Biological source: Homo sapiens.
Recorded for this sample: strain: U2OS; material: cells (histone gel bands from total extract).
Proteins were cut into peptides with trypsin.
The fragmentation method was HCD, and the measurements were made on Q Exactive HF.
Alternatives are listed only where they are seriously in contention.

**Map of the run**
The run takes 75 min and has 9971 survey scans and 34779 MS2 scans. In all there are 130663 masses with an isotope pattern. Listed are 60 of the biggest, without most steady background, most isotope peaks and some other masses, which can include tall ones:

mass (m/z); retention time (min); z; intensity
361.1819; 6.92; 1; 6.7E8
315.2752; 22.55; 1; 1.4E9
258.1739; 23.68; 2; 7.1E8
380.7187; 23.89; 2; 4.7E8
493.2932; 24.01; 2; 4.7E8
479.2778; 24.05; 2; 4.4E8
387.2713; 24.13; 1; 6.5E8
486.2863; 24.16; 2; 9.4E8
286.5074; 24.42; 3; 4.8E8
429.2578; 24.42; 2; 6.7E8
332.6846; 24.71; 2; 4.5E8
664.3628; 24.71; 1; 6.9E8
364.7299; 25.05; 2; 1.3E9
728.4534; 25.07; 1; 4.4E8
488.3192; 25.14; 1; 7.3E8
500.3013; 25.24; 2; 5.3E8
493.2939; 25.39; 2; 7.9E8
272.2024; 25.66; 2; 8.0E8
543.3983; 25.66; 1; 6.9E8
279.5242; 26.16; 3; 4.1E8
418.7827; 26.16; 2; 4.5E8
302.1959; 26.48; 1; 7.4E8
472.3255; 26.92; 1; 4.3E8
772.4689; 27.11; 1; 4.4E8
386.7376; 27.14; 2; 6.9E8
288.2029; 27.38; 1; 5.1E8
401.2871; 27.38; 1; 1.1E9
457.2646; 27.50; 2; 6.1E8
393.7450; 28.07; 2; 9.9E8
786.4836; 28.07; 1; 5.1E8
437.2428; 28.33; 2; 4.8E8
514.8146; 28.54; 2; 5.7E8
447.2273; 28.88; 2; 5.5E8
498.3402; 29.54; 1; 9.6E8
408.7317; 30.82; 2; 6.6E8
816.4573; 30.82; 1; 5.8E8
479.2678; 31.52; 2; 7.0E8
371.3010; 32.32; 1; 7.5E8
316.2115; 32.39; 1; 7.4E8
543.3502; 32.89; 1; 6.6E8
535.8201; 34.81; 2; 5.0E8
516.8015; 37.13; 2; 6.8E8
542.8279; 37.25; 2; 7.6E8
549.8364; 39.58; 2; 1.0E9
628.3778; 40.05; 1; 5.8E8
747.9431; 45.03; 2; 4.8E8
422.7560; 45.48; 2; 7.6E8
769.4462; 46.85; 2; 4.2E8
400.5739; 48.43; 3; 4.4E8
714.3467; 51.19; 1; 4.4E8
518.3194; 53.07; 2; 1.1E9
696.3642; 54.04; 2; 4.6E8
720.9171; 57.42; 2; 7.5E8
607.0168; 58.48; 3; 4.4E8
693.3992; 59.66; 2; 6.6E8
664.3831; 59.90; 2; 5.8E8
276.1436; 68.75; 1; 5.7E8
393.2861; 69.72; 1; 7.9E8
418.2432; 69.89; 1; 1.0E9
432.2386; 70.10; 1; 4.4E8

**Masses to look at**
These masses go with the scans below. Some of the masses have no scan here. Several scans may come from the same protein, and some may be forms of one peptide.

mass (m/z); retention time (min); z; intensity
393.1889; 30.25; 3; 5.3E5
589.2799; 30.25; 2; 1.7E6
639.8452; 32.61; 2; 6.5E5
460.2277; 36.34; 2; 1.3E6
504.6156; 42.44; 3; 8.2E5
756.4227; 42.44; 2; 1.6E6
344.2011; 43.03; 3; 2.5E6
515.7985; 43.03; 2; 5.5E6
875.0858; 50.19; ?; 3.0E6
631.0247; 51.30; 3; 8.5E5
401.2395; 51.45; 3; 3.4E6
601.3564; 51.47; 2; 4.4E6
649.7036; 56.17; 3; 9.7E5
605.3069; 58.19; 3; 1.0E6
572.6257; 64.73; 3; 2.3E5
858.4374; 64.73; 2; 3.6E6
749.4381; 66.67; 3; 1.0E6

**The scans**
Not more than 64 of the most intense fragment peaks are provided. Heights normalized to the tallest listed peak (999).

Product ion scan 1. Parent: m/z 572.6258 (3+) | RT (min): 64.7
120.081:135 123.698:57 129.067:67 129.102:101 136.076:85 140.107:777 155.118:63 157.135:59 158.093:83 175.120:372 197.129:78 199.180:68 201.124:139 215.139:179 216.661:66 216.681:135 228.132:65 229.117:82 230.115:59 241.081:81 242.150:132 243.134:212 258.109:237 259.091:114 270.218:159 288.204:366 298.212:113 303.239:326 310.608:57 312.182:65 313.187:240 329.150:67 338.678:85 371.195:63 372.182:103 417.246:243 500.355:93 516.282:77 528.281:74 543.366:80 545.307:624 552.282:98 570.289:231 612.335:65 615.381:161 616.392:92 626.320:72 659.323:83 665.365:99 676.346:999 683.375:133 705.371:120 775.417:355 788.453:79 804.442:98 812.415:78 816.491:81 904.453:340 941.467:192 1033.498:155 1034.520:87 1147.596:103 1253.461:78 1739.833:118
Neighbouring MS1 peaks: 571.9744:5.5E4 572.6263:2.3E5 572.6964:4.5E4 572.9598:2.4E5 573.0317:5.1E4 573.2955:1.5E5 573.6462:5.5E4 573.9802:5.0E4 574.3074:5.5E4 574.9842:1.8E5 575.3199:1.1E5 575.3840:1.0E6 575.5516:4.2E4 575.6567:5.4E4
Peak assignments:
ion	m/z
b2+	129.067
y1-NH3+	158.093
y1+	175.120
internal-EV-CO	201.124
internal-LE-CO	215.139
internal-EV	229.117
a3+	230.115
internal-EE-H2O	241.081
internal-GK(prop)	242.150
internal-LE	243.134
b3+	258.109
internal-EE	259.091
internal-K(prop)L-CO	270.218
y2+	288.204
internal-K(prop)L	298.212
internal-AGK(prop)	313.187
b4+	329.150
y5++	338.678
internal-QEL	371.195
y3+	417.246
y4-NH3+	528.281
y4+	545.307
b6-H2O+	552.282
b6+	570.289
y5-NH3+	659.323
b7-H2O+	665.365
y5+	676.346
b7+	683.375
y6+	775.417
b8+	812.415
y7+	904.453
b9+	941.467
y8+	1033.498
Best match: AGEAGK(prop)LEEVMQELR
ID confidence: 90%

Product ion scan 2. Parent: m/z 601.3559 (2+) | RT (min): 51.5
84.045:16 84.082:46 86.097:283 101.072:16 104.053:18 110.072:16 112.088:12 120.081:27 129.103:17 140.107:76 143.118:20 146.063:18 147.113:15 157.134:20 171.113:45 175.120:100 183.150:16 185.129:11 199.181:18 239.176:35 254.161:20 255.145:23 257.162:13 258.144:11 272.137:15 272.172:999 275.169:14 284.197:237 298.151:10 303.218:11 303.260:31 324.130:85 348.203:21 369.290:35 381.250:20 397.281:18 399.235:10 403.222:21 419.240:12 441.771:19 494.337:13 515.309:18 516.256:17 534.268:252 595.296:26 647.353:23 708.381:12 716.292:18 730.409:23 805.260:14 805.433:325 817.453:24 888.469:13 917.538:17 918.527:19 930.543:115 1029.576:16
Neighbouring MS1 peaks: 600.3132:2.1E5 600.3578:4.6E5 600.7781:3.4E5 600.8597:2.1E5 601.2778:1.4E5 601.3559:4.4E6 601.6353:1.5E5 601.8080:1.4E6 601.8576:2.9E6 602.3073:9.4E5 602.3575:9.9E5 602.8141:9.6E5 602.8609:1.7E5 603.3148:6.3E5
Peak assignments:
ion	m/z
Imm-L/I	86.097
Imm-H	110.072
Imm-R-NH3	112.088
a2+	143.118
b2+	171.113
y1+	175.120
y2-H2O+	254.161
y2-NH3+	255.145
y2+	272.172
b3+	284.197
y5++	298.151
internal-HAD	324.130
internal-PIH	348.203
a4+	369.290
internal-GLIP	381.250
b4+	397.281
y7++	403.222
internal-PIHA	419.240
b5+	494.337
internal-PIHAD	534.268
y5+	595.296
y6+	708.381
y7+	805.433
y8+	918.527
b9+	930.543
Best match: LGLIPIHADPR
ID confidence: 99%

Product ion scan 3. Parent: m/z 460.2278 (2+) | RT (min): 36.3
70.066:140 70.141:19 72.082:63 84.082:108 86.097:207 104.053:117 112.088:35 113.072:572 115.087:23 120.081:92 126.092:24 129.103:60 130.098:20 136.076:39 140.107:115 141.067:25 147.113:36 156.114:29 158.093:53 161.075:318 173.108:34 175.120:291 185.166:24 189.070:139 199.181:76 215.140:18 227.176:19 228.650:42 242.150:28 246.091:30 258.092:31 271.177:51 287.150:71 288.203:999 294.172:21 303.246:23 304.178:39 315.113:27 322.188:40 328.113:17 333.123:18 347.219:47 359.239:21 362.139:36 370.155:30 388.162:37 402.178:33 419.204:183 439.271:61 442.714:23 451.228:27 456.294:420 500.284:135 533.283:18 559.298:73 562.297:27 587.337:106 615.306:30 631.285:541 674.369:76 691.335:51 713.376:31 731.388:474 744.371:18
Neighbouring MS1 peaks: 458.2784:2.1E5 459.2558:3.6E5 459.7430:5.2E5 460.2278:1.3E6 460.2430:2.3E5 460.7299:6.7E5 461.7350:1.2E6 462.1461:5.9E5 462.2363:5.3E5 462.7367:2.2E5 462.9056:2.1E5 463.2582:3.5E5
Peak assignments:
ion	m/z
Imm-P	70.066
Imm-M	104.053
Imm-R-NH3	112.088
y1-NH3+	158.093
a2+	161.075
y1+	175.120
b2+	189.070
b3+	246.091
y4++	294.172
b4-H2O+	315.113
b4+	333.123
y2+	359.239
y3-NH3+	439.271
precursor-H2O++	451.228
y3+	456.294
y4+	587.337
y5+	674.369
y6-H2O+	713.376
y6+	731.388
Best match: GMGSMPK(prop)R
ID confidence: 90%

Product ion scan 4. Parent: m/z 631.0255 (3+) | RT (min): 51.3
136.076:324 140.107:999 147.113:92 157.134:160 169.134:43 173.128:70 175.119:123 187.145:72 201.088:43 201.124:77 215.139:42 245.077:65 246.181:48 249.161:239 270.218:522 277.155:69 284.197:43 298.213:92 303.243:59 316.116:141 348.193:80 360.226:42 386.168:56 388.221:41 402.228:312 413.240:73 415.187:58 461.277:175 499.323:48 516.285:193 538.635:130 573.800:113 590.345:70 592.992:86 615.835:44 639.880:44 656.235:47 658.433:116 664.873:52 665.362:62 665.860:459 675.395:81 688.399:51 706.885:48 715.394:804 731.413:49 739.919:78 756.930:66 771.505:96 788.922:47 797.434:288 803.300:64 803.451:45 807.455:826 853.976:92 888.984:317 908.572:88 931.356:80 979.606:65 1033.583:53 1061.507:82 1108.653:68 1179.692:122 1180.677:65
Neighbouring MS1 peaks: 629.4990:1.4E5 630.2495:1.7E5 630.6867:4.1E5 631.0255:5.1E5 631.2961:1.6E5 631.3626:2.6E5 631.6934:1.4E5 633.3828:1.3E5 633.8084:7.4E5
Peak assignments:
ion	m/z
y1+	147.113
a1+	157.134
y2+	246.181
a2+	270.218
b2+	298.213
internal-DEA	316.116
y3+	360.226
b3+	413.240
y11++	590.345
y12++	639.880
y6+	658.433
y13++	675.395
y14-NH3++	731.413
y14++	739.919
y7+	771.505
y15-NH3++	788.922
y15++	797.434
y16++	853.976
y8+	908.572
y9+	979.606
y10+	1108.653
y11+	1179.692
Best match: K(prop)LDEAVAEAHLGKLNVK
ID confidence: 85%

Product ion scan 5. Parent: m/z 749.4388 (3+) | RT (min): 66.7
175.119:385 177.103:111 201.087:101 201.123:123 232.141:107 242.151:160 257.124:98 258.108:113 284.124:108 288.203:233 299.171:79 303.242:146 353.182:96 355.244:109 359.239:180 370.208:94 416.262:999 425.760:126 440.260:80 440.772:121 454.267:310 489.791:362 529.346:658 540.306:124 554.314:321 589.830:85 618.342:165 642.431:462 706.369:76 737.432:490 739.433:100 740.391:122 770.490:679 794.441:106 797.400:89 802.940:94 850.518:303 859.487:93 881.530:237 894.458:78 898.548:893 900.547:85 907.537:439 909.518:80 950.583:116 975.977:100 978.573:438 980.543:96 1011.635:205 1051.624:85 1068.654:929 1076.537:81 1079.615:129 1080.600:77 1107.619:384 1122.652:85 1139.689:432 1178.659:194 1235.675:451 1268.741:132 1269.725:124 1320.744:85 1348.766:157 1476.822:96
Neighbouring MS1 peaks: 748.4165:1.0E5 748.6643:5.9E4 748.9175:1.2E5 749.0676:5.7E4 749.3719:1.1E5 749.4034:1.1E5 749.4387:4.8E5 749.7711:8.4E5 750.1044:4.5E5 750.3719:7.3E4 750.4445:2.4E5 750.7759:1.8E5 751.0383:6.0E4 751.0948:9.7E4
Peak assignments:
ion	m/z
y1+	175.119
internal-AE	201.087
internal-LQ	242.151
internal-QQ	257.124
internal-GAE	258.108
internal-PAD	284.124
y2+	288.203
internal-GLQ	299.171
b3+	355.244
y3+	359.239
internal-LQQ	370.208
y4+	416.262
b8++	425.760
b9++	454.267
b10++	489.791
y5+	529.346
b11++	554.314
b12++	589.830
b13++	618.342
y6+	642.431
b7+	737.432
y7+	770.490
b16++	802.940
b8+	850.518
b17++	859.487
y8-NH3+	881.530
y8+	898.548
b9+	907.537
a10+	950.583
b10+	978.573
y9+	1011.635
y10-NH3+	1051.624
y10+	1068.654
a11+	1079.615
b11+	1107.619
y11-NH3+	1122.652
y11+	1139.689
b12+	1178.659
b13+	1235.675
y12+	1268.741
b14+	1348.766
b15+	1476.822
Best match: VVRVPADLGAEAGLQQLLGALR
ID confidence: 99%

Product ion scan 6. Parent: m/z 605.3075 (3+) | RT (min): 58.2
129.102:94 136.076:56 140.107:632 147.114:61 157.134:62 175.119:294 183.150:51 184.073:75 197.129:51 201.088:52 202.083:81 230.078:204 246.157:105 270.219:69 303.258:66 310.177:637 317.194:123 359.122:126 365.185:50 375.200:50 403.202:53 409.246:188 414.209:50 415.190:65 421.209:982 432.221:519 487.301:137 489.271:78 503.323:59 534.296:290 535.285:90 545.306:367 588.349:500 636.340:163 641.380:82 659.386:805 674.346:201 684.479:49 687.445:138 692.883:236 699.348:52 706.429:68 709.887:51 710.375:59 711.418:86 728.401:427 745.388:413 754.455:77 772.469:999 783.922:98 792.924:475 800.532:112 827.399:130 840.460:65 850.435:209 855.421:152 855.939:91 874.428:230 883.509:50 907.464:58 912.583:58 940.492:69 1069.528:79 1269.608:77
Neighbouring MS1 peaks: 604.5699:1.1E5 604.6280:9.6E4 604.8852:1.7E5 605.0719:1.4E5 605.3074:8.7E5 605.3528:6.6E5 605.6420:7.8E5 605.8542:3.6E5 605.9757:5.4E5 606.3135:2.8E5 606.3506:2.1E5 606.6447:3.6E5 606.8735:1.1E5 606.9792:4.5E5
Peak assignments:
ion	m/z
y1+	175.119
a2+	202.083
b2+	230.078
b3+	359.122
y3+	375.200
b7++	414.209
y4-NH3+	415.190
y4+	432.221
y5+	545.306
y11++	636.340
y6+	674.346
y12++	692.883
b6+	699.348
y13++	728.401
y7+	745.388
y14-H2O++	783.922
y14++	792.924
b7+	827.399
y15++	850.435
y8+	874.428
precursor++	907.464
b8+	940.492
b9+	1069.528
b11+	1269.608
Best match: NDEALRQLEAELGAER
ID confidence: 99%

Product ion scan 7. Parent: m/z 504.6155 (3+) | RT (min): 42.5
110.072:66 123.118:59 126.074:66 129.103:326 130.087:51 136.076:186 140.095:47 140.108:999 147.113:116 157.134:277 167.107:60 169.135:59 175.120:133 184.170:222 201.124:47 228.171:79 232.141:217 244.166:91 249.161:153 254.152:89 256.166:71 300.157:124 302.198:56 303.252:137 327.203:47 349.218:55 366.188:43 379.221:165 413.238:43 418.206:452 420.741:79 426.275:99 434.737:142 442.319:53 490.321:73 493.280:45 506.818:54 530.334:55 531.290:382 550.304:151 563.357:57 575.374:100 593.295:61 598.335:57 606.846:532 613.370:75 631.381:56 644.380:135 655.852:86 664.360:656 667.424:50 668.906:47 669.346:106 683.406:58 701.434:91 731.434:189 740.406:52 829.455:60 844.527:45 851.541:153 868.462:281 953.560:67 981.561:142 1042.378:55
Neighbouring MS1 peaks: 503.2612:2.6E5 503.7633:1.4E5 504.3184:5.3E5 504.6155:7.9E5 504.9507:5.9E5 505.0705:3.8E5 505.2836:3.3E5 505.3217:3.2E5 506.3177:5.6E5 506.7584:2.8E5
Peak assignments:
ion	m/z
a1+	157.134
y1+	175.120
y2+	232.141
b2+	300.157
b3+	413.238
y4+	418.206
b7++	434.737
y9++	493.280
y5+	531.290
y10++	550.304
y11-NH3++	598.335
y11++	606.846
y6+	644.380
y12-NH3++	655.852
y12++	664.360
b6+	740.406
y8+	829.455
b7+	868.462
Best match: K(prop)DLNRGQIIGEGR
ID confidence: 85%
Close rivals: (prop)-KDLNRGQIIGEGR (5%)

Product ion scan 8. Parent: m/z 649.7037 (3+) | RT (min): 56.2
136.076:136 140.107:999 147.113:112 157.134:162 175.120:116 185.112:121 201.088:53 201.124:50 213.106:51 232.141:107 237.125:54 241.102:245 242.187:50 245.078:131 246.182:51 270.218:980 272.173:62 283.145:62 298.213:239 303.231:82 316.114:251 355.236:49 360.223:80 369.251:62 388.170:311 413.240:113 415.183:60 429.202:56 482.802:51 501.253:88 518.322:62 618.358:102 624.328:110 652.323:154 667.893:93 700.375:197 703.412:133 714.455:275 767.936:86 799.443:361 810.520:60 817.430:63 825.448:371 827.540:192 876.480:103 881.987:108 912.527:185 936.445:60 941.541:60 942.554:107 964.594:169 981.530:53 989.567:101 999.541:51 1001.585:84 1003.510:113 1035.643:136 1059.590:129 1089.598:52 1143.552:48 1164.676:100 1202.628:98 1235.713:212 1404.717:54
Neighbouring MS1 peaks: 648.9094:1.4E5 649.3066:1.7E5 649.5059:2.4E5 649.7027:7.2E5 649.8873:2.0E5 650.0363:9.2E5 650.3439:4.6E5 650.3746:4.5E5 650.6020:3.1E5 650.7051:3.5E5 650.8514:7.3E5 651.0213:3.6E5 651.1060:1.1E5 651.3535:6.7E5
Against scan 4, this peptide measures about 56.03 Da heavier. Recurring here: that scan's b2+, b3+, y1+, y2+ and y3+. Moved by the same mass: scan 4's y6+ to 714.455, y7+ to 827.540, y8+ to 964.594, y9+ to 1035.643, y10+ to 1164.676.
Peak assignments:
ion	m/z
y1+	147.113
a1+	157.134
internal-EA	201.088
internal-DE	245.078
y2+	246.182
a2+	270.218
b2+	298.213
internal-DEA	316.114
internal-LGK(prop)	355.236
y3+	360.223
b3+	413.240
internal-DEAV	415.183
internal-LDEA	429.202
y8++	482.802
y9++	518.322
y11++	618.358
y12++	667.893
y13++	703.412
y6+	714.455
y14++	767.936
y15++	825.448
y7+	827.540
y16++	881.987
y8+	964.594
y9+	1035.643
y10+	1164.676
y11+	1235.713
Best match: K(prop)LDEAVAEAHLGK(prop)LNVK
ID confidence: 90%

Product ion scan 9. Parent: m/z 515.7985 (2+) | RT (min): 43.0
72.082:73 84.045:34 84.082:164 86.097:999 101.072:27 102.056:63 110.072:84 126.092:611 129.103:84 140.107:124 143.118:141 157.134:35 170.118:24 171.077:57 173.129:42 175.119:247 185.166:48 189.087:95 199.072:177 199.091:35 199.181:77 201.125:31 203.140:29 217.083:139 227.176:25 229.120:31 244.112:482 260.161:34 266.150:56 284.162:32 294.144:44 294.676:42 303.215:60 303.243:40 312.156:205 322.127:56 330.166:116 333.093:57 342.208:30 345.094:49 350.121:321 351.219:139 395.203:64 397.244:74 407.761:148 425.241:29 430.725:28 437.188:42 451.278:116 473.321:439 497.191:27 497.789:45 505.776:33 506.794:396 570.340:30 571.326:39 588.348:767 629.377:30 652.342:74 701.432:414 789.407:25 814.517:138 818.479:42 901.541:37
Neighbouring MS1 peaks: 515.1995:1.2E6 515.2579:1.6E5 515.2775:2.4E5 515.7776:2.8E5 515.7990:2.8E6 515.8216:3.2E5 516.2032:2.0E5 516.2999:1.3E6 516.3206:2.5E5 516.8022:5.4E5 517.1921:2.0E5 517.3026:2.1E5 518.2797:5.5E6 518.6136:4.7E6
Peak assignments:
ion	m/z
Imm-E-H2O	84.045
Imm-K-NH3	84.082
Imm-L/I	86.097
a1+	102.056
internal-SL-CO	173.129
y1+	175.119
a2+	189.087
b2-H2O+	199.072
internal-LI-CO	199.181
internal-SL	201.125
b2+	217.083
internal-LI	227.176
internal-ID	229.120
y5++	294.676
y2+	303.215
b3-H2O+	312.156
b3+	330.166
y6++	351.219
y7++	407.761
b4-H2O+	425.241
y8++	451.278
y4+	473.321
precursor-H2O++	506.794
y5-H2O+	570.340
y5-NH3+	571.326
y5+	588.348
y6+	701.432
y7+	814.517
y8+	901.541
Best match: ESLIDGIKR
ID confidence: 95%
Close rivals: ESILDGLKR (5%)

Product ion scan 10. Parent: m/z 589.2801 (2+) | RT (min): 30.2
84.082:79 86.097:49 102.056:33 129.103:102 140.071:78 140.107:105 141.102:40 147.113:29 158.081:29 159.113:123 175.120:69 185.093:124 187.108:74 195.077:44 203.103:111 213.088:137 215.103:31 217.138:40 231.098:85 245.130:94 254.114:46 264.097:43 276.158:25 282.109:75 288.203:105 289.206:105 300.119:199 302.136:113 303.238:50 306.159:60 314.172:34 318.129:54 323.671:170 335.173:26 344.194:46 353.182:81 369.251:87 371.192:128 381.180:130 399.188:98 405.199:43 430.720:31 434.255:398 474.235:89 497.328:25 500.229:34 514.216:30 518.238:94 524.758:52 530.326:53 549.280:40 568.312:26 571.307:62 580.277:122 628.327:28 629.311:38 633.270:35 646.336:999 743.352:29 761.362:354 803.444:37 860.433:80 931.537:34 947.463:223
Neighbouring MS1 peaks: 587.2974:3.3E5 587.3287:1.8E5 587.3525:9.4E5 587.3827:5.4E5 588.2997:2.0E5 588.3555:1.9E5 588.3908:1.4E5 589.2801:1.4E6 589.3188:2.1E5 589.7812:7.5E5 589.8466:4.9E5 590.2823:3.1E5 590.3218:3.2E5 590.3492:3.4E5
Peak assignments:
ion	m/z
Imm-K-NH3	84.082
a1+	102.056
y1-H2O+	129.103
y1+	147.113
internal-SV-CO	159.113
internal-SV	187.108
a2+	203.103
b2-H2O+	213.088
internal-VD	215.103
b2+	231.098
b3-H2O+	300.119
internal-SVD	302.136
b3+	318.129
y5++	323.671
y6++	381.180
b4-H2O+	399.188
y7++	430.720
y3+	434.255
y8++	474.235
internal-PDMR	500.229
b5-H2O+	514.216
y9++	524.758
y4+	549.280
precursor-H2O++	580.277
y5-H2O+	628.327
y5-NH3+	629.311
y5+	646.336
y6-H2O+	743.352
y6+	761.362
y7+	860.433
y8+	947.463
Best match: ETSVDPDMRK
ID confidence: 99%

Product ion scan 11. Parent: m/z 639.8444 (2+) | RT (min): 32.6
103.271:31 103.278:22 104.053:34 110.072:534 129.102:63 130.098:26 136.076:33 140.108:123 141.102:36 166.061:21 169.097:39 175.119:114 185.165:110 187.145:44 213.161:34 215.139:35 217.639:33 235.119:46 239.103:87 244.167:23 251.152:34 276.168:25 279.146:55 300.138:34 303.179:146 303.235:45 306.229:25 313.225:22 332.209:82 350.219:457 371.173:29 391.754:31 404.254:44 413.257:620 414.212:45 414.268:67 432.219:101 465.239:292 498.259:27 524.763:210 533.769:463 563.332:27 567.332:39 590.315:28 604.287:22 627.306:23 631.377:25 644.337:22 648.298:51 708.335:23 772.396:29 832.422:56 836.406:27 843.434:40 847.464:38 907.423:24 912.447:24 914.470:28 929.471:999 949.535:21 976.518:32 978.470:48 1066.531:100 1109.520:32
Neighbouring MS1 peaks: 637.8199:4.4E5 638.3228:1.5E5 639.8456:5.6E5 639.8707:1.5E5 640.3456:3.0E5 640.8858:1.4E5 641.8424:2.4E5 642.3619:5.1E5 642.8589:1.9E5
Peak assignments:
ion	m/z
Imm-H	110.072
y1+	175.119
a2+	185.165
b2+	213.161
internal-HP	235.119
internal-IH	251.152
y2+	303.179
b3-H2O+	332.209
b3+	350.219
y3-H2O+	414.212
y3+	432.219
y7++	465.239
internal-PK(prop)TD	498.259
y8-H2O++	524.763
y8++	533.769
y9++	590.315
y5+	648.298
y6+	832.422
b7+	847.464
y7-NH3+	912.447
y7+	929.471
b8+	976.518
y8+	1066.531
Best match: VIHPK(prop)TDEQR
ID confidence: 90%

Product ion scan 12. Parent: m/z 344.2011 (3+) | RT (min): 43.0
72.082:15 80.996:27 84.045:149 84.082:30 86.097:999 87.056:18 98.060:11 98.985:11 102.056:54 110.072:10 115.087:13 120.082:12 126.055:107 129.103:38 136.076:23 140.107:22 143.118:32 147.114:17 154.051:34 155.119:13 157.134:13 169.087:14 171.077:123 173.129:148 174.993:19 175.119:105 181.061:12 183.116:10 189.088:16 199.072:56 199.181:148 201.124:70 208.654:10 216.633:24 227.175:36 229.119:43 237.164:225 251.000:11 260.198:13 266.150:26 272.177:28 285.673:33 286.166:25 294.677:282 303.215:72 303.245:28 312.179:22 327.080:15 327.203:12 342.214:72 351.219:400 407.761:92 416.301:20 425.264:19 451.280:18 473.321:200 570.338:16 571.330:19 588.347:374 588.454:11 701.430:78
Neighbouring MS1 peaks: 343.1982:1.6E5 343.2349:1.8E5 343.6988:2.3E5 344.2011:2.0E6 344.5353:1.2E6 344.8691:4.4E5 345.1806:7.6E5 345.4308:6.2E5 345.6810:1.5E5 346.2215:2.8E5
The same neutral mass as scan 9, at another charge and at about the same time. Shared peaks include that scan's y2+, y4+, y5+, y5++, y6+, y6++, y7++ and y8++.
Peak assignments:
ion	m/z
Imm-E-H2O	84.045
Imm-K-NH3	84.082
Imm-L/I	86.097
a1+	102.056
internal-SL-CO	173.129
y1+	175.119
a2+	189.088
b2-H2O+	199.072
internal-LI-CO	199.181
internal-SL	201.124
y3++	208.654
internal-LI	227.175
internal-ID	229.119
y4++	237.164
y7+++	272.177
y5-H2O++	285.673
y5-NH3++	286.166
y5++	294.677
y2+	303.215
y6-H2O++	342.214
y6++	351.219
y7++	407.761
y3+	416.301
y8++	451.280
y4+	473.321
y5-H2O+	570.338
y5+	588.347
y6+	701.430
Best match: ESLIDGIKR
ID confidence: 95%
Close rivals: ESILDGLKR (5%)

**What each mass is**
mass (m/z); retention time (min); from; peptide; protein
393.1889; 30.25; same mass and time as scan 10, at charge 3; ETSVDPDMRK; SPR
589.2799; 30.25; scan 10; ETSVDPDMRK; SPR
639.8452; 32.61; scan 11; VIHPK(prop)TDEQR; PRKAR2A
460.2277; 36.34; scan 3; GMGSMPK(prop)R; CORO1B
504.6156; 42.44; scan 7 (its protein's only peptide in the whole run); K(prop)DLNRGQIIGEGR (site uncertain); MRPS5 (rests on one peptide)
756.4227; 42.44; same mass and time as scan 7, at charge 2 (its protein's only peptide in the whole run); K(prop)DLNRGQIIGEGR (site uncertain); MRPS5 (rests on one peptide)
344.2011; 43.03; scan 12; ESLIDGIKR; AHCY (or a close relative)
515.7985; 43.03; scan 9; ESLIDGIKR; AHCY (or a close relative)
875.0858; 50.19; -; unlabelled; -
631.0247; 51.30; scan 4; K(prop)LDEAVAEAHLGKLNVK; AHCY
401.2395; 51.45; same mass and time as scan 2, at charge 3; LGLIPIHADPR; POLR1C
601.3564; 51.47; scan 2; LGLIPIHADPR; POLR1C
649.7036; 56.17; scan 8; K(prop)LDEAVAEAHLGK(prop)LNVK; AHCY
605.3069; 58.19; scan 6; NDEALRQLEAELGAER; SPR
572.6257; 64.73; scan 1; AGEAGK(prop)LEEVMQELR; CORO1B
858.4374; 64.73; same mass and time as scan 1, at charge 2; AGEAGK(prop)LEEVMQELR; CORO1B
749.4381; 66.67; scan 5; VVRVPADLGAEAGLQQLLGALR; SPR

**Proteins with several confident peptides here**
- Scans 1 and 3: 2 peptides of Coronin-1B (CORO1B, Q9BR76). These scans cover residues 318-325 and 447-461 of its 489 residues.
- Scans 4, 8, 9 and 12: 2 peptides of Adenosylhomocysteinase (AHCY, P23526). These scans cover residues 197-205 and 389-405 of its 432 residues. 1 of the peptides could also come from a close relative.
- Scans 5, 6 and 10: 3 peptides of Sepiapterin reductase (SPR, P35270). These scans cover residues 43-58, 63-84 and 211-220 of its 261 residues.